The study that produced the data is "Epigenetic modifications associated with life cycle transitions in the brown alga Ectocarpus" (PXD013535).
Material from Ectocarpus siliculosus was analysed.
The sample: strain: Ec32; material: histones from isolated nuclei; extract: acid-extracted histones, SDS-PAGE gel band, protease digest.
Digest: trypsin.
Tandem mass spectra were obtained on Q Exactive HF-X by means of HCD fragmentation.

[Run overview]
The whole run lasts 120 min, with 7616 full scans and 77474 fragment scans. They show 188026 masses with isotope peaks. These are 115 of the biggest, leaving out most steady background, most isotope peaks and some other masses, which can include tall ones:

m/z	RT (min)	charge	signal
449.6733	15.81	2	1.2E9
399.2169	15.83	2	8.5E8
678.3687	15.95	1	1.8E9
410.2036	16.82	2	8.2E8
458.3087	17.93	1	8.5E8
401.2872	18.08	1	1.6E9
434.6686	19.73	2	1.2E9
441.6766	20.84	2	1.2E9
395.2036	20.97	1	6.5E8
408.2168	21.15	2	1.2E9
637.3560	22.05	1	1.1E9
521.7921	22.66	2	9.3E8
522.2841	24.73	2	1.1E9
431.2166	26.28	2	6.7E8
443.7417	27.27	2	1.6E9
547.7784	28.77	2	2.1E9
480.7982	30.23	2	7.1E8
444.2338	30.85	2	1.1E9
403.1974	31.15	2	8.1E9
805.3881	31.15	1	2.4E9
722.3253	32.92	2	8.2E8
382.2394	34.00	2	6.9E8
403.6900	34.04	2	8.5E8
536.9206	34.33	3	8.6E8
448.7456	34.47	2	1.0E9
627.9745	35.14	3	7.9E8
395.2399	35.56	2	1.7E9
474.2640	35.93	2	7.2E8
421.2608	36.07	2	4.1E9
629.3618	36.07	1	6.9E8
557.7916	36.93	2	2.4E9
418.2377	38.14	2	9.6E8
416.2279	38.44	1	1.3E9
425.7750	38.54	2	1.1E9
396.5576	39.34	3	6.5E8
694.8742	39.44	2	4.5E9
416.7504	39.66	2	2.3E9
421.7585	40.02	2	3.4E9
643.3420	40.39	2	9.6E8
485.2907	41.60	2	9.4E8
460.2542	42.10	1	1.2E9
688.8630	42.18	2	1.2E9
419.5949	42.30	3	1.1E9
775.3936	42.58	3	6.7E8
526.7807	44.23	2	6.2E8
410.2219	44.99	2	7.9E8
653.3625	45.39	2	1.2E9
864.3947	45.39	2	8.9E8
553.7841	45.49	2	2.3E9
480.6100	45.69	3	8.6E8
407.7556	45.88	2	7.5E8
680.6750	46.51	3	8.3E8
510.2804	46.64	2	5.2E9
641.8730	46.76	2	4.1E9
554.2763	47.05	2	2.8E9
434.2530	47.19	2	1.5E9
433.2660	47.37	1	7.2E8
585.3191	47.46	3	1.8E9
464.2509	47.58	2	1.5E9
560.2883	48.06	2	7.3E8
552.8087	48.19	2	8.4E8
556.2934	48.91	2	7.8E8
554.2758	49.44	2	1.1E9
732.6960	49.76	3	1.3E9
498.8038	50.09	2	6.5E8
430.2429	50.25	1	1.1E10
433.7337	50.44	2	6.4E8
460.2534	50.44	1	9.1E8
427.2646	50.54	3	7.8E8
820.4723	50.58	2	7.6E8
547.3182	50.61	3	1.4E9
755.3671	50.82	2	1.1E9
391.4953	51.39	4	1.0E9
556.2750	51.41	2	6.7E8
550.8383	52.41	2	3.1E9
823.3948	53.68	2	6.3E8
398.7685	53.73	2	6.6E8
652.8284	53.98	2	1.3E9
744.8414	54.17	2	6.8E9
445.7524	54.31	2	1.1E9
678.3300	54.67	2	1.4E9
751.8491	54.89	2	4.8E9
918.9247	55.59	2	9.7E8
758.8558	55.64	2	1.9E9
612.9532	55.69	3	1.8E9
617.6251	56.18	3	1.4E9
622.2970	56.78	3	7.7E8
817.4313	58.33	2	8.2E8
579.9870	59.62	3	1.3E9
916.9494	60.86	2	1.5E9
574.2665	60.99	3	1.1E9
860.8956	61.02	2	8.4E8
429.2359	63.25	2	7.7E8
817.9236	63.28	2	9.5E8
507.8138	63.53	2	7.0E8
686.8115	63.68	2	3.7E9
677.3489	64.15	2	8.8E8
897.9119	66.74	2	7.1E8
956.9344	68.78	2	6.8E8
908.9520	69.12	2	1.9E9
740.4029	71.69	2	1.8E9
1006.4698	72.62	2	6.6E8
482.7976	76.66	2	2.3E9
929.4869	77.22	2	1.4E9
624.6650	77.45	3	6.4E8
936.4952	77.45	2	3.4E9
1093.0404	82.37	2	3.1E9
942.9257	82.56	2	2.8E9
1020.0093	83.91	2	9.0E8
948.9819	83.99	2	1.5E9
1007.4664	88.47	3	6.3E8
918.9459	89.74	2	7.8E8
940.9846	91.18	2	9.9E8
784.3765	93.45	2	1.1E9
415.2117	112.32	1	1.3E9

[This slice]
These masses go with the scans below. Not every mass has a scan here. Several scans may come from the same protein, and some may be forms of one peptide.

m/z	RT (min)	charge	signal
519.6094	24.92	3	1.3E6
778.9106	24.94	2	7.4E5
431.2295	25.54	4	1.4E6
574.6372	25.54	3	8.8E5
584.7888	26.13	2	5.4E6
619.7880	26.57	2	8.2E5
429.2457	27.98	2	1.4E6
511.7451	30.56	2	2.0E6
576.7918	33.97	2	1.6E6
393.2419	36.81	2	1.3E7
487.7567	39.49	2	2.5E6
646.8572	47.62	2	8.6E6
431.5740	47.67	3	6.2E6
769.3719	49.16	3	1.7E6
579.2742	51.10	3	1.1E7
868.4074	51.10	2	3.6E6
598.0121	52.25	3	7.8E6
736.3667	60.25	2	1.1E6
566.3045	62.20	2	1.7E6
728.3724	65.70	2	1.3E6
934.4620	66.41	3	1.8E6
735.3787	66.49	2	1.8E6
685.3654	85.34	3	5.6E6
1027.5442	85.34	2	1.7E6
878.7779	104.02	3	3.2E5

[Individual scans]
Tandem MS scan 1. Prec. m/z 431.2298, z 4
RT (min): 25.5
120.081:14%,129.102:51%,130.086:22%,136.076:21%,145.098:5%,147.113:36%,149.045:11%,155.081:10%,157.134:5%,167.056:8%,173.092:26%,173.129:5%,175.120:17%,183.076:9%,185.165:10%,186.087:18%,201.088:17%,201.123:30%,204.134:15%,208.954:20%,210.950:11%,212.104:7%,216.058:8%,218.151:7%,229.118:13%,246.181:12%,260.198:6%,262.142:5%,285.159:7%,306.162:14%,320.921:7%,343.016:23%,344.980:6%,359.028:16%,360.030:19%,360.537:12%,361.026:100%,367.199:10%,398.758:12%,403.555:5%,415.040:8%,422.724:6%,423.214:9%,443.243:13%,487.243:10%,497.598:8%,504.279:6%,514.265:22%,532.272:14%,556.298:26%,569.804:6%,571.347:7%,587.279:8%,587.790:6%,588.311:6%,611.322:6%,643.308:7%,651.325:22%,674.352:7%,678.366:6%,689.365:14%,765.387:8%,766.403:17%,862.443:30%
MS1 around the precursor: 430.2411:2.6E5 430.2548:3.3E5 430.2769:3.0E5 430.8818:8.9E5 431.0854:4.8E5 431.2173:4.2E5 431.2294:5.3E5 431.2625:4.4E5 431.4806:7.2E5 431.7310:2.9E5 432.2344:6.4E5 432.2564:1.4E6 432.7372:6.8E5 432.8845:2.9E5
Peak annotations:
147.113  y1 +K
204.134  y2 +G
367.199  y3 +Y
611.322  y5 +PF
306.162  y5++
360.537  y9+++
514.265  b4
643.308  b5 +E
556.298  b9++
403.555  b10+++ +P
678.366  b11++ +F
129.102  y1-H2O
130.086  y1-NH3
120.081  imm. F
136.076  imm. Y
Top hit: LREDESRPKPFYGK
Estimated probability: 99%
Could also be: n/a

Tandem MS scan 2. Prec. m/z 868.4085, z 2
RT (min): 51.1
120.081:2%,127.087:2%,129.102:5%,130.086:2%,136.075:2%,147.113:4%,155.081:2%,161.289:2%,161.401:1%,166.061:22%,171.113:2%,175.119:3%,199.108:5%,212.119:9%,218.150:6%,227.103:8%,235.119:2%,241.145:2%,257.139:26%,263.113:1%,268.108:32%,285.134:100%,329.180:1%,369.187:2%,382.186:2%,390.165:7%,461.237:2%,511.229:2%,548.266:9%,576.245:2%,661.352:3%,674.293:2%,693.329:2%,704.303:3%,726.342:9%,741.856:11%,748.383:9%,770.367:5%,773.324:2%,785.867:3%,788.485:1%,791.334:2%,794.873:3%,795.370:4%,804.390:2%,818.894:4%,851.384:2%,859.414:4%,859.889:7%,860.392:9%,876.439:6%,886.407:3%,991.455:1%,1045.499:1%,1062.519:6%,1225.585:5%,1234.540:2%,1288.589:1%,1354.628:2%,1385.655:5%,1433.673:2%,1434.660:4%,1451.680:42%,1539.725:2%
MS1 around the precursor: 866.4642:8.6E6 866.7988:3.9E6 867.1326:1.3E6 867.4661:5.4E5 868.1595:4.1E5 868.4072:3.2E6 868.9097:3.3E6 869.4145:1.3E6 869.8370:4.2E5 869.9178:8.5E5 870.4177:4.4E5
Peak annotations:
147.113  y1 +K
218.150  y2 +A
461.237  y4 +NE
548.266  y5 +S
661.352  y6 +I
748.383  y7 +S
876.439  y8 +Q
1062.519  y9 +W
1225.585  y10 +Y
1354.628  y11 +E
1451.680  y12 +P
726.342  y12++
794.873  y13++ +H
285.134  b2 +FH
382.186  b3 +P
511.229  b4 +E
674.293  b5 +Y
129.102  y1-H2O
130.086  y1-NH3
329.180  y3-H2O
1045.499  y9-NH3
1433.673  y12-H2O
1434.660  y12-NH3
785.867  y13-H2O++
257.139  a2
859.889  precursor-NH3++
199.108  internal-PE-CO
227.103  internal-PE
235.119  internal-HP
390.165  internal-PEY
576.245  internal-PEYW
704.303  internal-PEYWQ
791.334  internal-PEYWQS
120.081  imm. F
136.075  imm. Y
795.370  y13++ M+1
860.392  precursor-NH3++ M+1
Top hit: FHPEYWQSISNEAK
Estimated probability: 99%
Could also be: n/a

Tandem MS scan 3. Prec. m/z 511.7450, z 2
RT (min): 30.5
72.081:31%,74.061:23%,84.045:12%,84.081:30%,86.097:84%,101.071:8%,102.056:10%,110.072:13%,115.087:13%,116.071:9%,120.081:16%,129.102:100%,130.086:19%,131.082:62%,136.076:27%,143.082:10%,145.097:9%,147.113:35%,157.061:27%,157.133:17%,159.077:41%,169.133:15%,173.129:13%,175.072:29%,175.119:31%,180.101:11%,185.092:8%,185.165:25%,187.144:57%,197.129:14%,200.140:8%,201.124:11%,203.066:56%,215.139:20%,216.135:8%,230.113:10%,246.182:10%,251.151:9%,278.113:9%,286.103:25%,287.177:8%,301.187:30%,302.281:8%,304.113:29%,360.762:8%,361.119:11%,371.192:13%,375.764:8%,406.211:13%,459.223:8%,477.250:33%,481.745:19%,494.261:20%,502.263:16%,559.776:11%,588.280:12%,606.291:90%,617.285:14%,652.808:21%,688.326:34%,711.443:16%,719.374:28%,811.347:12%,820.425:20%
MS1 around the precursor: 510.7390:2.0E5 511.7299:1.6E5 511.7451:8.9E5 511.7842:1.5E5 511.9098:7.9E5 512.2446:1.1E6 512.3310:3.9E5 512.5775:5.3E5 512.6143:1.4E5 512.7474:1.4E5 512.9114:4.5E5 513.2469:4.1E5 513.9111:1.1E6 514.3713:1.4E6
Peak annotations:
147.113  y1 +K
246.182  y2 +V
406.211  y3 +C(cam)
477.250  y4 +A
606.291  y5 +E
719.374  y6 +I
820.425  y7 +T
203.066  b2 +SD
304.113  b3 +T
129.102  y1-H2O
130.086  y1-NH3
588.280  y5-H2O
459.223  y8-H2O++
286.103  b3-H2O
175.072  a2
361.119  internal-EAC(cam)
72.081  imm. V
74.061  imm. T
84.045  imm. E-H2O
84.081  imm. K-NH3
86.097  imm. L/I
102.056  imm. E
Top hit: SDTIEAC(cam)VK
Estimated probability: 99%
Could also be: n/a

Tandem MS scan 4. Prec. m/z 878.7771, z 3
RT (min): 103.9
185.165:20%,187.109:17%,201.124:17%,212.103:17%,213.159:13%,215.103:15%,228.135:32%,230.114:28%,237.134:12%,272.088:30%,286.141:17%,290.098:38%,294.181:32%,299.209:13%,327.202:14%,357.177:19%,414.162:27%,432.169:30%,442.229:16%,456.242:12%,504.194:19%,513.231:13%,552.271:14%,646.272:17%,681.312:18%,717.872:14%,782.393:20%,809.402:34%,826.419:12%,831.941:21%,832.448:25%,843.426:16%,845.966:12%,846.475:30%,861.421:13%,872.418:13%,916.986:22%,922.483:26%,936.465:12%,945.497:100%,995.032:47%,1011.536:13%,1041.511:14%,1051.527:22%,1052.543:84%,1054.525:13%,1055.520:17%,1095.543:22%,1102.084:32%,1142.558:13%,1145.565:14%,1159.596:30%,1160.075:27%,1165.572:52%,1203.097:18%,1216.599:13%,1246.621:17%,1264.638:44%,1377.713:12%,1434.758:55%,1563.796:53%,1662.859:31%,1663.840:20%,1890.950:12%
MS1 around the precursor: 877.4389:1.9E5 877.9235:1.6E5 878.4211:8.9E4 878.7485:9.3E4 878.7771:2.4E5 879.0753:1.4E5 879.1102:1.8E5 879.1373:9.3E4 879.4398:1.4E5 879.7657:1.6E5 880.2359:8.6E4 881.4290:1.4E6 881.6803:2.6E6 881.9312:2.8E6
Peak annotations:
294.181  y2 +FK
552.271  y4 +EE
681.312  y5 +E
809.402  y6 +K
922.483  y7 +I
1051.527  y8 +E
1165.572  y9 +N
1264.638  y10 +V
1377.713  y11 +L
1434.758  y12 +G
717.872  y12++
1563.796  y13 +E
782.393  y13++
1662.859  y14 +V
831.941  y14++
916.986  y16++ +GL
945.497  y17++ +G
995.032  y18++ +V
1052.543  y19++ +D
1102.084  y20++ +V
1159.596  y21++ +D
1203.097  y22++ +S
1246.621  y23++ +S
230.114  b3 +AAS
432.169  b5 +SD
646.272  b7 +VD
212.103  b3-H2O
414.162  b5-H2O
513.231  b6-H2O
185.165  internal-LV-CO
187.109  internal-DV-CO
213.159  internal-LV
215.103  internal-DV
228.135  internal-GGL
272.088  internal-SSD-H2O
286.141  internal-VEG
290.098  internal-SSD
327.202  internal-LVN
357.177  internal-NEI
456.242  internal-LVNE
832.448  y14++ M+1
Top hit: AASSDVDVGGLVEGLVNEIKEEEFK
Estimated probability: 99%
Could also be: n/a

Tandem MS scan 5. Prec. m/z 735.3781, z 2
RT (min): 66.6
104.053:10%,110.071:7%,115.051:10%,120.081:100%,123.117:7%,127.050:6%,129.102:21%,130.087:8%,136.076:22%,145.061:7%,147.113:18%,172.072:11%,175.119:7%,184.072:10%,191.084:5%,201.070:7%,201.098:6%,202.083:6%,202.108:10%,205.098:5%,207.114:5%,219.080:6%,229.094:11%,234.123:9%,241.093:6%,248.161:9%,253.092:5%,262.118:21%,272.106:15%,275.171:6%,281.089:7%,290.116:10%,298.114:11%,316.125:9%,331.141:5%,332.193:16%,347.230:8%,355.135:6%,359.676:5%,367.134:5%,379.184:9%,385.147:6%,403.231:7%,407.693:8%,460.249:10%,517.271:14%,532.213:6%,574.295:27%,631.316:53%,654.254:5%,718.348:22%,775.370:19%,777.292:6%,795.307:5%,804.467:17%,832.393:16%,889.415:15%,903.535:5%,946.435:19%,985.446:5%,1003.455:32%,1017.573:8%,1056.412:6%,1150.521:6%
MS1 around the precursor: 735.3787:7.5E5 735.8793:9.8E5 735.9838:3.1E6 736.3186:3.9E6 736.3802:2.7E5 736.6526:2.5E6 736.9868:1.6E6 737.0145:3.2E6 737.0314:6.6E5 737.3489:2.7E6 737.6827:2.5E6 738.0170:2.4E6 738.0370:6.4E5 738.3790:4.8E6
Peak annotations:
147.113  y1 +K
248.161  y2 +T
347.230  y3 +V
804.467  y7
903.535  y8 +V
1017.573  y9 +N
219.080  b2 +MS
290.116  b3 +A
129.102  y1-H2O
130.087  y1-NH3
201.070  b2-H2O
272.106  b3-H2O
191.084  a2
331.141  internal-VGC(pam)
104.053  imm. M
136.076  imm. Y
Top hit: MSAYNVGC(pam)LIVTK
Estimated probability: 70%
Could also be: something else (30%)

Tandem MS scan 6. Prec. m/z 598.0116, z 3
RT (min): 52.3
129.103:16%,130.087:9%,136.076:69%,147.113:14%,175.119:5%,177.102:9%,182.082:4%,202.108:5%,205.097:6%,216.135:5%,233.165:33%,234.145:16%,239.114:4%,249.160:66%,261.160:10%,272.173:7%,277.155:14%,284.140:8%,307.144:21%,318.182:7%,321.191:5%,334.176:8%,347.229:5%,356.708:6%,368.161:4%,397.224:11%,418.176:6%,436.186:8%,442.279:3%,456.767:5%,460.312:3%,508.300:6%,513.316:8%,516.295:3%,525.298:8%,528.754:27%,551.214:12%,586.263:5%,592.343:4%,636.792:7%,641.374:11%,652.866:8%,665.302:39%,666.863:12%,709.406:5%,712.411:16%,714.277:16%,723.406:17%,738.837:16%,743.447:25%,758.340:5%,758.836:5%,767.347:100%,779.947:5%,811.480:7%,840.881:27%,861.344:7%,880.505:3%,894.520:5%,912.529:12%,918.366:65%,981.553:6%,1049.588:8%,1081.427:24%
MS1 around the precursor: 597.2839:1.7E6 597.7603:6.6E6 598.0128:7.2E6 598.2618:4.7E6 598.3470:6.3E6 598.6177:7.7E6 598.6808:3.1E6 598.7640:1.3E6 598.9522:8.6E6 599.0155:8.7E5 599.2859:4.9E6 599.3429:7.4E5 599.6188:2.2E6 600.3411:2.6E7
Peak annotations:
147.113  y1 +K
234.145  y2 +S
347.229  y3 +L
460.312  y4 +L
743.447  y6 +PW
880.505  y7 +H
981.553  y8 +T
442.279  b4
513.316  b5 +A
641.374  b6 +Q
321.191  b6++
712.411  b7 +A
356.708  b7++
811.480  b8 +V
912.529  b9 +T
456.767  b9++
1049.588  b10 +H
525.298  b10++
666.863  b12++ +PW
723.406  b13++ +L
779.947  b14++ +L
129.103  y1-H2O
130.087  y1-NH3
216.135  y2-H2O
894.520  b9-H2O
516.295  b10-H2O++
592.343  precursor-NH3+++
397.224  internal-PWL
Top hit: RLTAAQAVTHPWLLSK
Estimated probability: 99%
Could also be: n/a
Likely co-fragmented peptide: IYGFYDEC(cam)K, charge 2, m/z 597.76; its peaks: b2 277.155, y2 307.144, b3 334.176, y3 436.186, y4 551.214, y5 714.277, y6 861.344, y7 918.366, y8 1081.427

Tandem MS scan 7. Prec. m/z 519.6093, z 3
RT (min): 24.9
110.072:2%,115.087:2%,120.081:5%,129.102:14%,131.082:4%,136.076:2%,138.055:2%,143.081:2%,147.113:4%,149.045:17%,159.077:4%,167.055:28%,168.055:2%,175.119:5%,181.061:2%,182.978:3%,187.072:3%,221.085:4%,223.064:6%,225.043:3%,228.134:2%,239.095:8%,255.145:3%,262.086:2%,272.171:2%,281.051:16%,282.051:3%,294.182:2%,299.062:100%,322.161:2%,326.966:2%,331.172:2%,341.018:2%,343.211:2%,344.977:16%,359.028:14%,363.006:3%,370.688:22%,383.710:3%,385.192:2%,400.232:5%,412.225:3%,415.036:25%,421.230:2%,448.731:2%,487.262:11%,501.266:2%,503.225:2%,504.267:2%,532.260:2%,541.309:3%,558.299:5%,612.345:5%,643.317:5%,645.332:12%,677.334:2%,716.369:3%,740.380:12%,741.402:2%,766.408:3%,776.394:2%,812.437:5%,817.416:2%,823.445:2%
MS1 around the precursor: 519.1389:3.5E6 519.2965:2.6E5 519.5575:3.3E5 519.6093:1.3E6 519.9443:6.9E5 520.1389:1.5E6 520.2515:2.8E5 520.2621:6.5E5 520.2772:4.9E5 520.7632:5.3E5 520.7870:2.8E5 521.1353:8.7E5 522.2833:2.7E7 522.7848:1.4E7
Peak annotations:
175.119  y1 +R
272.171  y2 +P
343.211  y3 +A
400.232  y4 +G
487.262  y5 +S
558.299  y6 +A
645.332  y7 +S
716.369  y8 +A
817.416  y9 +T
331.172  b3 +SSR
541.309  b5 +PL
612.345  b6 +A
421.230  b8++ +QT
255.145  y2-NH3
823.445  b8-H2O
412.225  b8-H2O++
Top hit: SSRPLAQTASASGAPR
Estimated probability: 99%
Could also be: n/a

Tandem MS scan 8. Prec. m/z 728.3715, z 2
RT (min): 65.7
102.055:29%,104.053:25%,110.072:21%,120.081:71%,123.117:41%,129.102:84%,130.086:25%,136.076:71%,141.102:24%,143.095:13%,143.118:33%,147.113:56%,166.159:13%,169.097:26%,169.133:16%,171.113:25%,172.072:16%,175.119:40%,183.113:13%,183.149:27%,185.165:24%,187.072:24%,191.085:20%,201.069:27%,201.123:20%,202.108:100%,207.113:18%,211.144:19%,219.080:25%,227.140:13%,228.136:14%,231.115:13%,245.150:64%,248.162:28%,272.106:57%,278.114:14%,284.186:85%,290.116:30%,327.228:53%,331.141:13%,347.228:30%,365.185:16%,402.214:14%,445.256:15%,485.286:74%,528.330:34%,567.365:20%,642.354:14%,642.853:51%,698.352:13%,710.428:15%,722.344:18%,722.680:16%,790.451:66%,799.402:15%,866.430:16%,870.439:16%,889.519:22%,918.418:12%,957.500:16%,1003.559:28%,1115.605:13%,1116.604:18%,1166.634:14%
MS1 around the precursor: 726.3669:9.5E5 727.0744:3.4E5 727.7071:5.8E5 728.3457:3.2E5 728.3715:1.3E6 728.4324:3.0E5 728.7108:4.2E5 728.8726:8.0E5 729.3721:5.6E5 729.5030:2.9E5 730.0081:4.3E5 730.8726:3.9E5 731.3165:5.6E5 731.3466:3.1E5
Peak annotations:
147.113  y1 +K
248.162  y2 +T
347.228  y3 +V
790.451  y7
889.519  y8 +V
445.256  y8++
1003.559  y9 +N
1166.634  y10 +Y
219.080  b2 +MS
290.116  b3 +A
129.102  y1-H2O
130.086  y1-NH3
201.069  b2-H2O
272.106  b3-H2O
191.085  a2
331.141  internal-GC(cam)L
104.053  imm. M
136.076  imm. Y
Top hit: MSAYNVGC(cam)LIVTK
Estimated probability: 99%
Could also be: n/a

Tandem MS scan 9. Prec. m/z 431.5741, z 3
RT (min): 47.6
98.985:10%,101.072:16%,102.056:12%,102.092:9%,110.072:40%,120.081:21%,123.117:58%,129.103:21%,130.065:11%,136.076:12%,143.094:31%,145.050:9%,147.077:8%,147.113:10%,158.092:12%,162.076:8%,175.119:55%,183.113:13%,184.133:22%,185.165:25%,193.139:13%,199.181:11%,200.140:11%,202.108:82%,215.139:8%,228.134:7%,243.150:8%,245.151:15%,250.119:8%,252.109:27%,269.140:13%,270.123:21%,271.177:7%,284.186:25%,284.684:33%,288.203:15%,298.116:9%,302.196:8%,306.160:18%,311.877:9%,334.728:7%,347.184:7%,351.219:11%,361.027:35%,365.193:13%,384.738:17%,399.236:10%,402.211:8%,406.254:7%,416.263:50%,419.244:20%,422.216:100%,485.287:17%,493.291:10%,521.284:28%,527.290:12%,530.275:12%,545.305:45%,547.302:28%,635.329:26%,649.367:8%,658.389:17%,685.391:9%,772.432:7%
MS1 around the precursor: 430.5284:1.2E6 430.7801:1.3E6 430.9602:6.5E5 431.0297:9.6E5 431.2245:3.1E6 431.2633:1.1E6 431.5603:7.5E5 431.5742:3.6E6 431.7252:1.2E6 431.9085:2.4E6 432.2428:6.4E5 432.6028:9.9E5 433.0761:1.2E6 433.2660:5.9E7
Peak annotations:
175.119  y1 +R
288.203  y2 +L
416.263  y3 +Q
545.305  y4 +E
658.389  y5 +L
772.432  y6 +N
252.109  b2 +HN
365.193  b3 +L
422.216  b4 +G
521.284  b5 +V
635.329  b6 +N
158.092  y1-NH3
271.177  y2-NH3
399.236  y3-NH3
527.290  y4-H2O
347.184  b3-H2O
493.291  a5
101.072  imm. Q
102.056  imm. E
110.072  imm. H
Top hit: HNLGVNLEQLR
Estimated probability: 99%
Could also be: n/a

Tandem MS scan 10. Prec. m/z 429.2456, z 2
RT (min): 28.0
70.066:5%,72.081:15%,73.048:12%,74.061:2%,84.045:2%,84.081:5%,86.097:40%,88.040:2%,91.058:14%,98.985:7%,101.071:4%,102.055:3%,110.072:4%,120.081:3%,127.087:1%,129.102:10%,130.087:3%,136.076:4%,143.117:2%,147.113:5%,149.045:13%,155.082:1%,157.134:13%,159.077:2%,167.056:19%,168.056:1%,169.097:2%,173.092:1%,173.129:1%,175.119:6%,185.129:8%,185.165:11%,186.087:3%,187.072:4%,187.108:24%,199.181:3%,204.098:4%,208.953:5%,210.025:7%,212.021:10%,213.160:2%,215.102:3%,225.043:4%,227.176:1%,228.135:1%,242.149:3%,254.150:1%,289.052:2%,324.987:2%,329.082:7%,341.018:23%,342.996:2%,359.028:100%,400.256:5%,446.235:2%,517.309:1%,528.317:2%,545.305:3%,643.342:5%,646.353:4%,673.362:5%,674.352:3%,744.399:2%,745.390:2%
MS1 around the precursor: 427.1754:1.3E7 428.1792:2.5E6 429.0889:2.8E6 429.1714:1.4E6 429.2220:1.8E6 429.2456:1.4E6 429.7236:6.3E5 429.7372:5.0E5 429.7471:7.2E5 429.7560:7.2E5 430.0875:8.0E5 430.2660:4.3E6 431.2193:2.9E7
Peak annotations:
175.119  y1 +R
673.362  y7
744.399  y8 +A
185.129  b2 +LA
242.149  b3 +G
157.134  a2
72.081  imm. V
86.097  imm. L/I
88.040  imm. D
Top hit: LAGVGDGLR
Estimated probability: 30%
Could also be: LAGIEAQR (15%); IAGVAE(me)QR (10%); something else (45%)
Another sequence also explains some of the peaks.

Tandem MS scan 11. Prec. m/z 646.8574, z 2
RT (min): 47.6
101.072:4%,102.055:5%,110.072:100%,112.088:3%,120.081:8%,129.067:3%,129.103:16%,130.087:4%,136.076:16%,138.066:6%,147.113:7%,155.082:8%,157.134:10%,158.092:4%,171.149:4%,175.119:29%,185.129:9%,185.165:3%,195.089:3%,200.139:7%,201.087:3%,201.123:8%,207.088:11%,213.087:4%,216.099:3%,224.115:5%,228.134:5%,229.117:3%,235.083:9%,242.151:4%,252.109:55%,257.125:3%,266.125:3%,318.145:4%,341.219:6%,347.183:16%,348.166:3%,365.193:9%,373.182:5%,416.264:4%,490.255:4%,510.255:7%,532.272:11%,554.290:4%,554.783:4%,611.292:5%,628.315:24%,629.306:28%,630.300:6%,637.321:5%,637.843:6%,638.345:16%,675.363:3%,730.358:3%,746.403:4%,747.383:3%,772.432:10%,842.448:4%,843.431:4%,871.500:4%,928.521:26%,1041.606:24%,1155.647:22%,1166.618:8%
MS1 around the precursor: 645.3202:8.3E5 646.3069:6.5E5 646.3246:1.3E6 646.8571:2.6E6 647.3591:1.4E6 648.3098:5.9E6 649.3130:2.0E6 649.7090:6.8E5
The same neutral mass as scan 9, at another charge and at about the same time. Recurring here: scan 9's b2, b3, y1, y3 and y6.
Peak annotations:
175.119  y1 +R
416.264  y3 +QL
772.432  y6 +NLE
871.500  y7 +V
928.521  y8 +G
1041.606  y9 +L
1155.647  y10 +N
252.109  b2 +HN
365.193  b3 +L
158.092  y1-NH3
235.083  b2-NH3
347.183  b3-H2O
348.166  b3-NH3
224.115  a2
638.345  precursor-NH3++
200.139  internal-NL-CO
228.134  internal-NL
242.151  internal-QL
101.072  imm. Q
102.055  imm. E
110.072  imm. H
112.088  imm. R-NH3
Top hit: HNLGVNLEQLR
Estimated probability: 99%
Could also be: n/a

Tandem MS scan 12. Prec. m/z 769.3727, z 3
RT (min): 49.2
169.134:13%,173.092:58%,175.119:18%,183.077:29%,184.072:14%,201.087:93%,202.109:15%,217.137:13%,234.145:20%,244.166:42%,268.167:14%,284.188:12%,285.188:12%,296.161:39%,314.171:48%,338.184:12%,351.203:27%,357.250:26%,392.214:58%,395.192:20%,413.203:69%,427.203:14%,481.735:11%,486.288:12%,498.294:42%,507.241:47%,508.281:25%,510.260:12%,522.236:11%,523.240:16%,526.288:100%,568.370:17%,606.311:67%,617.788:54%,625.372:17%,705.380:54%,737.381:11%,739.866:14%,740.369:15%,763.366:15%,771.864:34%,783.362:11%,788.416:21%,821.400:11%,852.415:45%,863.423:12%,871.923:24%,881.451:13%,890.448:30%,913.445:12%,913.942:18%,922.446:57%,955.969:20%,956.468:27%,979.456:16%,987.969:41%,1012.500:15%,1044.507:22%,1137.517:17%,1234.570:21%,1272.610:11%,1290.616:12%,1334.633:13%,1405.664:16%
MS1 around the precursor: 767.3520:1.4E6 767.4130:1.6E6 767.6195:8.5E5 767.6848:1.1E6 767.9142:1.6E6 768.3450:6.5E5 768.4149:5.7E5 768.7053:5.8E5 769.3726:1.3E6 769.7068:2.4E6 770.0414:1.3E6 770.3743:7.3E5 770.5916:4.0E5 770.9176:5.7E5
Peak annotations: none made
Top hit: no confident match

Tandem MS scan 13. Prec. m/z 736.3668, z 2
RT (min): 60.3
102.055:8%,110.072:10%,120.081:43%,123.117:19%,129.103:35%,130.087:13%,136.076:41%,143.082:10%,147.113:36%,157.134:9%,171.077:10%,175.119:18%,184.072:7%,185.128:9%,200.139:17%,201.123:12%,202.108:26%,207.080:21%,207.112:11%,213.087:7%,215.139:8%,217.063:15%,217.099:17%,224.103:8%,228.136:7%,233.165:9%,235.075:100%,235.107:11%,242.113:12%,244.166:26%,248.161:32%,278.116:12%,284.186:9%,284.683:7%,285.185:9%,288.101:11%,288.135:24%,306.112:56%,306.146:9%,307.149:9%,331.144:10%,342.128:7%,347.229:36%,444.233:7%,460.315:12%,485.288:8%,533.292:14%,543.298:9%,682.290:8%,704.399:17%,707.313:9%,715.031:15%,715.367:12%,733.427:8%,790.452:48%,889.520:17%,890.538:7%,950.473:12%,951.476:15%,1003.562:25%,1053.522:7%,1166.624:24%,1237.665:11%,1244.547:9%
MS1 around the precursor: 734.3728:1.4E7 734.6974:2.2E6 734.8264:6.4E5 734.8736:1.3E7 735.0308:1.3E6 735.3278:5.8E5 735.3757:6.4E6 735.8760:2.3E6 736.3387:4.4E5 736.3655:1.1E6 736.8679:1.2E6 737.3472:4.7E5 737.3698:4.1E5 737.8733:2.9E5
Against scan 8, the neutral mass is about 15.99 Da heavier. Shared peaks include scan 8's y1, y2, y3, y7, y8, y9 and y10. Shifted by that mass: that scan's b2 to 235.075, b3 to 306.112.
Peak annotations:
147.113  y1 +K
248.161  y2 +T
347.229  y3 +V
460.315  y4 +I
733.427  y6 +C(cam)L
790.452  y7 +G
889.520  y8 +V
1003.562  y9 +N
1166.624  y10 +Y
1237.665  y11 +A
235.075  b2 +M(ox)S
306.112  b3 +A
682.290  b6 +YNV
129.103  y1-H2O
130.087  y1-NH3
171.077  b2-CH4SO
217.063  b2-H2O
242.113  b3-CH4SO
288.101  b3-H2O
207.080  a2
278.116  a3
201.123  internal-VT
207.112  internal-AY-CO
235.107  internal-AY
331.144  internal-GC(cam)L
136.076  imm. Y
Top hit: M(ox)SAYNVGC(cam)LIVTK
Estimated probability: 99%
Could also be: n/a

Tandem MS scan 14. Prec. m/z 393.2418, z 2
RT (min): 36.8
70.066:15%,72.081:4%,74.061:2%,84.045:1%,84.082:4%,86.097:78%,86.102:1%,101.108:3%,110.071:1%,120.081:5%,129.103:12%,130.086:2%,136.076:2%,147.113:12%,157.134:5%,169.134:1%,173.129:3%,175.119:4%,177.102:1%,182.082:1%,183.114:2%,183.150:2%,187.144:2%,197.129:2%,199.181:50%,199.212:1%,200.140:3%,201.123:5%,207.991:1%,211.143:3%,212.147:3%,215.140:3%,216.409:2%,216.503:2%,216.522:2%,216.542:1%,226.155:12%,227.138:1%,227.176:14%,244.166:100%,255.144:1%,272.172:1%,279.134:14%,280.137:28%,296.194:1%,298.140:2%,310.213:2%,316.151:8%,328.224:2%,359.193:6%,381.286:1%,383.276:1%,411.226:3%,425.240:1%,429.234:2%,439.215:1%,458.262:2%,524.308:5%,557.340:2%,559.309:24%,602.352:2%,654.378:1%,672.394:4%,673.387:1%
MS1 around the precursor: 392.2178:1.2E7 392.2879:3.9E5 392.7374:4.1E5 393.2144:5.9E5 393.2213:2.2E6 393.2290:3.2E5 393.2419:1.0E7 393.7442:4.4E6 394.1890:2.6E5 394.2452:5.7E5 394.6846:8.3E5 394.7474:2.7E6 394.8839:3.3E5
Peak annotations:
147.113  y1 +K
244.166  y2 +P
359.193  y3 +D
458.262  y4 +V
559.309  y5 +T
672.394  y6 +L
227.176  b2 +LL
328.224  b3 +T
129.103  y1-H2O
130.086  y1-NH3
226.155  y2-H2O
227.138  y2-NH3
654.378  y6-H2O
310.213  b3-H2O
524.308  b5-H2O
199.181  a2
173.129  internal-TV-CO
183.114  internal-TV-H2O
187.144  internal-LT-CO
197.129  internal-LT-H2O
201.123  internal-TV
215.140  internal-LT
298.140  internal-TVD-H2O
316.151  internal-TVD
429.234  internal-LTVD
70.066  imm. P
72.081  imm. V
74.061  imm. T
84.082  imm. K-NH3
86.097  imm. L/I
101.108  imm. K
Top hit: LLTVDPK
Estimated probability: 99%
Could also be: n/a

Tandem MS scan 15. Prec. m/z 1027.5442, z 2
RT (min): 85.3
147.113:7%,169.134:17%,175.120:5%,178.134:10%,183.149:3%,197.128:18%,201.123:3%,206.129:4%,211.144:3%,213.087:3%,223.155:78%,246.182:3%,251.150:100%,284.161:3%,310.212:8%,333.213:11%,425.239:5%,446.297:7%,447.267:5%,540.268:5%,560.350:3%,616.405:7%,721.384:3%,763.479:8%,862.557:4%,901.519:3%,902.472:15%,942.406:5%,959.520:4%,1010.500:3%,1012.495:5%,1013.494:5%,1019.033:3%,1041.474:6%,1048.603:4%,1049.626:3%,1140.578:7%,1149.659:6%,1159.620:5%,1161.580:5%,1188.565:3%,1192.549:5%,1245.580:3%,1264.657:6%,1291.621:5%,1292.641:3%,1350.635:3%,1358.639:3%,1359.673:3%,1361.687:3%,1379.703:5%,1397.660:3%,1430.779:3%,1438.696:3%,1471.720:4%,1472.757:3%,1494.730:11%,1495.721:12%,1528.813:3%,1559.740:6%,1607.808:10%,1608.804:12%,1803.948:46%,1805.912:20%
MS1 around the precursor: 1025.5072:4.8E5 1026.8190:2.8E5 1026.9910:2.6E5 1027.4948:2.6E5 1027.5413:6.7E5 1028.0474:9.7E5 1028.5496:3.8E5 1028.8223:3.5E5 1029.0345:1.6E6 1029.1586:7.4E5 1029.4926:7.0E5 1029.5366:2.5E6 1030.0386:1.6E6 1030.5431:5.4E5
Peak annotations:
147.113  y1 +K
246.182  y2 +V
333.213  y3 +S
446.297  y4 +I
616.405  y6 +GL
763.479  y7 +F
1048.603  y10 +GEV
1149.659  y11 +T
1264.657  y12 +D
1379.703  y13 +D
1494.730  y14 +D
1607.808  y15 +I
1803.948  y17 +PV
902.472  y17++
251.150  b2 +HL
447.267  b4 +PV
560.350  b5 +I
1192.549  b11
1291.621  b12 +V
1438.696  b13 +F
1495.721  b14 +G
1608.804  b15 +L
1361.687  y13-H2O
223.155  a2
1019.033  precursor-NH3++
169.134  internal-PV-CO
183.149  internal-LP-CO
197.128  internal-PV
201.123  internal-IS
211.144  internal-LP
310.212  internal-LPV
425.239  internal-PVID
540.268  internal-PVIDD
Top hit: HLPVIDDDTGEVFGLISVK
Estimated probability: 99%
Could also be: n/a

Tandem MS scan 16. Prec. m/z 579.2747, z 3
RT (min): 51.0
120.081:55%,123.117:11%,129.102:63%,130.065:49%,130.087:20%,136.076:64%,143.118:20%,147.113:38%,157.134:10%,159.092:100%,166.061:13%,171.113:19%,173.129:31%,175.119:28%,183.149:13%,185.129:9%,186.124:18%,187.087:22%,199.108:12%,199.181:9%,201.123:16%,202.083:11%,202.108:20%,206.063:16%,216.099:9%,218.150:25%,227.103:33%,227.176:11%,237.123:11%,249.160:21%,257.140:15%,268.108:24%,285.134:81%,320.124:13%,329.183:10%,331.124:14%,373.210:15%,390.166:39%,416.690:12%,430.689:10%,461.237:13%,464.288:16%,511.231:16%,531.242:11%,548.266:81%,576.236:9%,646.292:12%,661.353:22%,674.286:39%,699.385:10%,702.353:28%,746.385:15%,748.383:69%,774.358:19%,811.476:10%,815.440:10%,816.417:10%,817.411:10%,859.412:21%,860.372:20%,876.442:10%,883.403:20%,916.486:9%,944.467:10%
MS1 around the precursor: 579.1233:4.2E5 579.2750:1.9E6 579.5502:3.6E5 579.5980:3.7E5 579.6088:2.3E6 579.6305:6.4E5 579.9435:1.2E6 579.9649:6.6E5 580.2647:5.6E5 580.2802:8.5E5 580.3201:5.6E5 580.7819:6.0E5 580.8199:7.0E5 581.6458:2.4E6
The same neutral mass as scan 2, in a different charge state and at about the same time. Shared peaks include that scan's b4, y1, y2, y4, y5, y6, y7 and y8.
Peak annotations:
147.113  y1 +K
218.150  y2 +A
461.237  y4 +NE
548.266  y5 +S
661.353  y6 +I
748.383  y7 +S
876.442  y8 +Q
285.134  b2 +FH
511.231  b4 +PE
860.372  b6 +YW
430.689  b6++
129.102  y1-H2O
130.087  y1-NH3
201.123  y2-NH3
329.183  y3-H2O
531.242  y5-NH3
859.412  y8-NH3
257.140  a2
199.108  internal-PE-CO
202.083  internal-SN
216.099  internal-QS
227.103  internal-PE
331.124  internal-SNE
390.166  internal-PEY
120.081  imm. F
136.076  imm. Y
159.092  imm. W
Top hit: FHPEYWQSISNEAK
Estimated probability: 99%
Could also be: n/a

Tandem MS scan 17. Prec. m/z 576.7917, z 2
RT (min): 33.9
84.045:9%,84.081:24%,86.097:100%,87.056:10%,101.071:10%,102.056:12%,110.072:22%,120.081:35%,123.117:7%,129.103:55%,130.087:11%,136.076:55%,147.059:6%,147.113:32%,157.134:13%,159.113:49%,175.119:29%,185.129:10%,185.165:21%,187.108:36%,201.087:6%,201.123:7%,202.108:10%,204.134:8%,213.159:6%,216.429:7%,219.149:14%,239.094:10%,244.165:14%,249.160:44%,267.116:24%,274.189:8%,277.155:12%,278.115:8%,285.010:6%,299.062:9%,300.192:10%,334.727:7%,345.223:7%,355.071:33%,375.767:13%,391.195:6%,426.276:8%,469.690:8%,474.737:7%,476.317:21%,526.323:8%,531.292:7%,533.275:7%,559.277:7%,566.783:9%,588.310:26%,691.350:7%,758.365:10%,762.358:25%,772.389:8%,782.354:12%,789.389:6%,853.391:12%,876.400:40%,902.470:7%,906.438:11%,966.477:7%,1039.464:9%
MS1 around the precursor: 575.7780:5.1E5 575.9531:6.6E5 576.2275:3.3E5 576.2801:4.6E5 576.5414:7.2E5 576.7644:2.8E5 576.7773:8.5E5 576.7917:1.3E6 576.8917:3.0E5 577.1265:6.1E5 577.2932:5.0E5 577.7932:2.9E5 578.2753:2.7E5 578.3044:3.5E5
Peak annotations:
147.113  y1 +K
204.134  y2 +G
782.354  y7
853.391  y8 +A
966.477  y9 +L
533.275  y10++ +V
187.108  b2 +SV
300.192  b3 +L
129.103  y1-H2O
130.087  y1-NH3
789.389  y8-CH4SO
474.737  y9-H2O++
159.113  a2
84.045  imm. Q-NH3
84.081  imm. K-NH3
86.097  imm. L/I
101.071  imm. Q
Top hit: SVLATQM(ox)MAGK
Estimated probability: 60%
Could also be: SVLATQMM(ox)AGK (40%)
The site of the modification is ambiguous.

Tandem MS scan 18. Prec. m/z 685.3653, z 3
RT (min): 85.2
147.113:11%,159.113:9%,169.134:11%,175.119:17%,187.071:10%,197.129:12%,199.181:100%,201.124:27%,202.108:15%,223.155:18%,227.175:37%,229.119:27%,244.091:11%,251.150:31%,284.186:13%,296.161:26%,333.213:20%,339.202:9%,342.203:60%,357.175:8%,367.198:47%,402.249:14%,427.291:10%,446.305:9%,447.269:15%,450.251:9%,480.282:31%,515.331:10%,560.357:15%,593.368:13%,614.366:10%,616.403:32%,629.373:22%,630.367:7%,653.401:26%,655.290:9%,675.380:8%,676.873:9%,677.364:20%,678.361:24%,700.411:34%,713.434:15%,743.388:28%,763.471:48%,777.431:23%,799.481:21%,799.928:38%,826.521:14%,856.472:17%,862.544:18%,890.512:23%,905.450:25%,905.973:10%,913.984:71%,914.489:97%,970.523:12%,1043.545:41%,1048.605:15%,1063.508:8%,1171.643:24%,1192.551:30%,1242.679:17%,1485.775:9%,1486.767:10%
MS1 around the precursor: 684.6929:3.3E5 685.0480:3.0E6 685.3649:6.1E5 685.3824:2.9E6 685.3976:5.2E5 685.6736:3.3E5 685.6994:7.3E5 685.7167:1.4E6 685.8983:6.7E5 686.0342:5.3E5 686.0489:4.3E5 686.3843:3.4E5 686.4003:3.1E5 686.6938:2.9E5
Same neutral mass as scan 15, at another charge and at about the same time. Recurring here: scan 15's b4, b5, b11, y1, y3, y6, y7 and y10.
Peak annotations:
147.113  y1 +K
333.213  y3 +SV
616.403  y6 +GLI
763.471  y7 +F
862.544  y8 +V
1048.605  y10 +GE
251.150  b2 +HL
447.269  b4 +PV
560.357  b5 +I
675.380  b6 +D
1063.508  b10
1192.551  b11 +E
223.155  a2
655.290  internal-PVIDDD
Top hit: HLPVIDDDTGEVFGLISVK
Estimated probability: 99%
Could also be: n/a
Likely co-fragmented peptide: LLDIIDQAKEDVANINLR, charge 3, m/z 685.05; its peaks: y1 175.119, b2 227.175, b3 342.203, y3 402.249, y4 515.331, y5 629.373, y6 700.411, y7 799.481, y9 1043.545, y10 1171.643, y11 1242.679, y13 1485.775

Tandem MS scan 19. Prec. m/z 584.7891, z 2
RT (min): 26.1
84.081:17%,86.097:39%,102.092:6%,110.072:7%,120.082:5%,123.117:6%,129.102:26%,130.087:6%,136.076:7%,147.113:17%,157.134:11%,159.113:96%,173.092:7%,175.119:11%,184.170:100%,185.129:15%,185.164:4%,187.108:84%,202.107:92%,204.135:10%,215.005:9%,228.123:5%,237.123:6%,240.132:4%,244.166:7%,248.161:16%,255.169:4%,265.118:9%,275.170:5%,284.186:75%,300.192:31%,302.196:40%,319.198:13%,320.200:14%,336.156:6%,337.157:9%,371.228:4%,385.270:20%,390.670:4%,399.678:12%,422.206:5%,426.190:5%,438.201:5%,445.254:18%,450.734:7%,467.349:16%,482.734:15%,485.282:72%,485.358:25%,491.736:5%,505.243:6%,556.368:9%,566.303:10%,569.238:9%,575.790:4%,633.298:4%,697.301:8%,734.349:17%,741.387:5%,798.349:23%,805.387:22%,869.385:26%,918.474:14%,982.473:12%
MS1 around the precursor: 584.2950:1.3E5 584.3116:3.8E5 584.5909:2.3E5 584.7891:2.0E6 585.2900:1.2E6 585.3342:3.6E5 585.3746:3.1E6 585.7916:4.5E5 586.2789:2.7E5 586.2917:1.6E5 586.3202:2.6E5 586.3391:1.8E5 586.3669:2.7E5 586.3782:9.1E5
Peak annotations:
147.113  y1 +K
204.135  y2 +G
275.170  y3 +A
422.206  y4 +M(ox)
569.238  y5 +M(ox)
697.301  y6 +Q
798.349  y7 +T
399.678  y7++
869.385  y8 +A
982.473  y9 +L
491.736  y9++
187.108  b2 +SV
300.192  b3 +L
371.228  b4 +A
129.102  y1-H2O
130.087  y1-NH3
505.243  y5-CH4SO
633.298  y6-CH4SO
734.349  y7-CH4SO
390.670  y7-H2O++
805.387  y8-CH4SO
426.190  y8-H2O++
918.474  y9-CH4SO
482.734  y9-H2O++
159.113  a2
575.790  precursor-H2O++
84.081  imm. K-NH3
86.097  imm. L/I
Top hit: SVLATQM(ox)M(ox)AGK
Estimated probability: 99%
Could also be: n/a

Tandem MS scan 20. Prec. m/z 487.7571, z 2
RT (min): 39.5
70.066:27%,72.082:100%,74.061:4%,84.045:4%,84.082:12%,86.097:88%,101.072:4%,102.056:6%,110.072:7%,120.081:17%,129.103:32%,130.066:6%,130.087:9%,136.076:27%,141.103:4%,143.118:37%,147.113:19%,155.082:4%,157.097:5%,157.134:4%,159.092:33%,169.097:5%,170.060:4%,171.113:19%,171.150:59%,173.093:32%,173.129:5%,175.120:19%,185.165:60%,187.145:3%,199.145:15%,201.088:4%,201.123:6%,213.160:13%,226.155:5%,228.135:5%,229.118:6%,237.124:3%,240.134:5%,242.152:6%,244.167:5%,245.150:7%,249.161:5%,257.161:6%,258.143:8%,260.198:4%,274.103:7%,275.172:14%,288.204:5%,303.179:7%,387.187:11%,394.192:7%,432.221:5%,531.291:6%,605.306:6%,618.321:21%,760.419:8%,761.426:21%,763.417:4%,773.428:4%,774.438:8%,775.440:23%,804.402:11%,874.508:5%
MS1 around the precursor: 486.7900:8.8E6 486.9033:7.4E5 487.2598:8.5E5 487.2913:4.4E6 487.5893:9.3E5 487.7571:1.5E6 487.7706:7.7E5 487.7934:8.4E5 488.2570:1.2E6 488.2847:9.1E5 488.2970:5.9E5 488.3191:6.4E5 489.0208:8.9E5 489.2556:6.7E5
Peak annotations:
175.120  y1 +R
303.179  y2 +Q
432.221  y3 +E
531.291  y4 +V
618.321  y5 +S
804.402  y6 +W
171.113  b2 +VA
394.192  y6-NH3++
143.118  a2
72.082  imm. V
84.045  imm. E-H2O
101.072  imm. Q
102.056  imm. E
159.092  imm. W
Top hit: VAWSVEQR
Estimated probability: 99%
Could also be: n/a

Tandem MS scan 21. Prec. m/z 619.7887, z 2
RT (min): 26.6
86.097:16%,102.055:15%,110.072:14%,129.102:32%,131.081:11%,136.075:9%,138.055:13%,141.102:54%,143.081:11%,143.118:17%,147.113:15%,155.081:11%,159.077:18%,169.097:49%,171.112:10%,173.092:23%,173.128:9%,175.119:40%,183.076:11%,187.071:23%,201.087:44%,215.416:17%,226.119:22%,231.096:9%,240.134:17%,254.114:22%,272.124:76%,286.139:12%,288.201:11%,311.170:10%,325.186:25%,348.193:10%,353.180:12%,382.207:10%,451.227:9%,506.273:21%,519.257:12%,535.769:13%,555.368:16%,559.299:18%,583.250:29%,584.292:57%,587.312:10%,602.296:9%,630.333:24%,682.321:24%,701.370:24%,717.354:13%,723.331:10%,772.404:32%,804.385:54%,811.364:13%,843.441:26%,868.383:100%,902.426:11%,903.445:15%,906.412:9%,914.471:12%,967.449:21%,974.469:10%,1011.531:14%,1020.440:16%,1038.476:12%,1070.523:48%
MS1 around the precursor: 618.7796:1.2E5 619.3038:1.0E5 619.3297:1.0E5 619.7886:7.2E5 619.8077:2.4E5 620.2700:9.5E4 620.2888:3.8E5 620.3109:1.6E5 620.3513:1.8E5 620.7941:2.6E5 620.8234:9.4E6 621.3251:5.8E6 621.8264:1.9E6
Peak annotations:
175.119  y1 +R
583.250  y5
682.321  y6 +V
811.364  y7 +E
868.383  y8 +G
967.449  y9 +V
201.087  b2 +EA
272.124  b3 +A
804.385  y8-CH4SO
183.076  b2-H2O
254.114  b3-H2O
353.180  b4-H2O
102.055  a1
173.092  a2
286.139  internal-VGE
Top hit: EAAVGEVSM(ox)SSR
Estimated probability: 99%
Could also be: n/a

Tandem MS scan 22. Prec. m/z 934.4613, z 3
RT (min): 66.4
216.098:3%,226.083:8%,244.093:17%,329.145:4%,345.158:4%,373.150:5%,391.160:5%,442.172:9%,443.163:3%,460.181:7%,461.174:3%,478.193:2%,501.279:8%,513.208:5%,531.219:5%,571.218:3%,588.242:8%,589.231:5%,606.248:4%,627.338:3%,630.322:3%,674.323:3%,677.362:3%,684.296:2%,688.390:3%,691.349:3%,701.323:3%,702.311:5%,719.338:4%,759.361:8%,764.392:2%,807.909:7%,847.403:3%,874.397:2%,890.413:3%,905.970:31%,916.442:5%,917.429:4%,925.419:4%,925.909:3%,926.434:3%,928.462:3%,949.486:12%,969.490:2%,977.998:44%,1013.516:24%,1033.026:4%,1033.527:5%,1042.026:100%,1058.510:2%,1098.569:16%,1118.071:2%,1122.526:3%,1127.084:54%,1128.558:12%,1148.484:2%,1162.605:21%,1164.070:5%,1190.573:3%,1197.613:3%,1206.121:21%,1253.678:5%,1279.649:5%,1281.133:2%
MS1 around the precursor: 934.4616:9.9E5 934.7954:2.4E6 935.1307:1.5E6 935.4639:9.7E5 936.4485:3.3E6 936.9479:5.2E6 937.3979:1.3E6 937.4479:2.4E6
Peak annotations:
501.279  y5
630.322  y6 +E
759.361  y7 +E
874.397  y8 +D
677.362  y12++
764.392  y14++ +SS
807.909  y15++ +S
905.970  y17++ +PV
949.486  y18++ +S
977.998  y19++ +G
1013.516  y20++ +A
1042.026  y21++ +G
1098.569  y22++ +L
1127.084  y23++ +G
1162.605  y24++ +A
1206.121  y25++ +S
1279.649  y26++ +F
244.093  b2 +EN
391.160  b3 +F
478.193  b4 +S
606.248  b6 +AG
719.338  b7 +L
847.403  b9 +GA
969.490  y19-NH3++
1033.026  y21-H2O++
1118.071  y23-H2O++
226.083  b2-H2O
373.150  b3-H2O
460.181  b4-H2O
531.219  b5-H2O
588.242  b6-H2O
589.231  b6-NH3
701.323  b7-H2O
702.311  b7-NH3
216.098  a2
928.462  precursor-H2O+++
1033.527  y21-H2O++ M+1
Top hit: ENFSAGLGAGSPVSSSPLLRDEEAPTGR
Estimated probability: 99%
Could also be: n/a

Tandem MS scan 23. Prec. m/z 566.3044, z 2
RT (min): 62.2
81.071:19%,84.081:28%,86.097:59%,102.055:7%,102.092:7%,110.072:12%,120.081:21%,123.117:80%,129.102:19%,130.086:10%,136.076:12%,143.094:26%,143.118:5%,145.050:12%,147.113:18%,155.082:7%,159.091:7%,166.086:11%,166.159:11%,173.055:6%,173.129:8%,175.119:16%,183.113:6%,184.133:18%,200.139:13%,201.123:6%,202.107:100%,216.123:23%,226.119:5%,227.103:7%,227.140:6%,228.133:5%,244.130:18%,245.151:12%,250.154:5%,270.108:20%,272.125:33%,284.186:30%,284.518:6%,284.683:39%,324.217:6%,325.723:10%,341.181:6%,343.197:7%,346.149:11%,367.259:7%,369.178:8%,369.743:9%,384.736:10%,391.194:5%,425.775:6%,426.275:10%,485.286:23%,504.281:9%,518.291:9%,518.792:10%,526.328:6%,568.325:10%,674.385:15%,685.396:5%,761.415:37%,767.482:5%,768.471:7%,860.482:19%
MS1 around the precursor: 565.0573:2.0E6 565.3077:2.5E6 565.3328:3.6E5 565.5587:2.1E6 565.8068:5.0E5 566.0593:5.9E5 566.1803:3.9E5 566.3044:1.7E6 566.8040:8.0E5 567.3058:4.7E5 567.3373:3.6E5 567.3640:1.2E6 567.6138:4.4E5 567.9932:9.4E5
Peak annotations:
175.119  y1 +R
391.194  y3 +SE
504.281  y4 +I
674.385  y6 +GI
761.415  y7 +S
860.482  y8 +V
173.055  b2 +N(deam)G
272.125  b3 +V
244.130  a3
343.197  internal-GVVS
86.097  imm. L/I
102.055  imm. E
Top hit: N(deam)GVVSGIISER
Estimated probability: 98%
Could also be: n/a

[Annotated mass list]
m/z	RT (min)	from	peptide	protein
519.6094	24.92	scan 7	SSRPLAQTASASGAPR	bor1
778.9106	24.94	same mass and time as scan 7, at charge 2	SSRPLAQTASASGAPR	bor1
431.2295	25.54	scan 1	LREDESRPKPFYGK	bor1
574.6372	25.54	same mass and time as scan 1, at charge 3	LREDESRPKPFYGK	bor1
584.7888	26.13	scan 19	SVLATQM(ox)M(ox)AGK	CDPK
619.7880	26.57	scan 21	EAAVGEVSM(ox)SSR	bor1
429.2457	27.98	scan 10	LAGVGDGLR (only a guess)	-
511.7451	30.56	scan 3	SDTIEAC(cam)VK	CBS domain-containing protein (D7FXG6)
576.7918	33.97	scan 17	SVLATQM(ox)MAGK (site uncertain)	CDPK
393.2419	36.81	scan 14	LLTVDPK	CDPK
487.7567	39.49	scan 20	VAWSVEQR	bor1
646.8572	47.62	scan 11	HNLGVNLEQLR	CDPK
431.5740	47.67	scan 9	HNLGVNLEQLR	CDPK
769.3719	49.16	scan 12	unknown	-
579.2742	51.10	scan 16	FHPEYWQSISNEAK	CDPK
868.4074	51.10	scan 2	FHPEYWQSISNEAK	CDPK
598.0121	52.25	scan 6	RLTAAQAVTHPWLLSK	CDPK
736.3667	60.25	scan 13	M(ox)SAYNVGC(cam)LIVTK	CBS domain-containing protein (D7FXG6)
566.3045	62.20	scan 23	N(deam)GVVSGIISER	CBS domain-containing protein (D7FXG6)
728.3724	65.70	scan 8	MSAYNVGC(cam)LIVTK	CBS domain-containing protein (D7FXG6)
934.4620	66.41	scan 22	ENFSAGLGAGSPVSSSPLLRDEEAPTGR	bor1
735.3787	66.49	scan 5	MSAYNVGC(pam)LIVTK (uncertain)	CBS domain-containing protein (D7FXG6), if the peptide is right
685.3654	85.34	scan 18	HLPVIDDDTGEVFGLISVK	CBS domain-containing protein (D7FXG6)
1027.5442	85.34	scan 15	HLPVIDDDTGEVFGLISVK	CBS domain-containing protein (D7FXG6)
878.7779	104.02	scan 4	AASSDVDVGGLVEGLVNEIKEEEFK	bor1

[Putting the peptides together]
- Scans 1, 4, 7, 20, 21 and 22: 6 peptides of Boron transporter 1 (bor1, D7FMX9). These scans cover residues 92-117, 173-200, 205-212, 216-231 and 241-265 of its 789 residues.
- Scans 2, 6, 9, 11, 14, 16, 17 and 19: 5 peptides of Possible CDPK (CDPK, D8LP07). These scans cover residues 67-80, 86-92, 94-109, 116-126 and 140-150 of its 156 residues.
- Scans 3, 8, 13, 15, 18 and 23: 4 peptides of CBS domain-containing protein (Esi_0327_0031, D7FXG6). These scans cover residues 1-24, 58-66 and 75-93 of its 118 residues. Scan 5 may belong here too.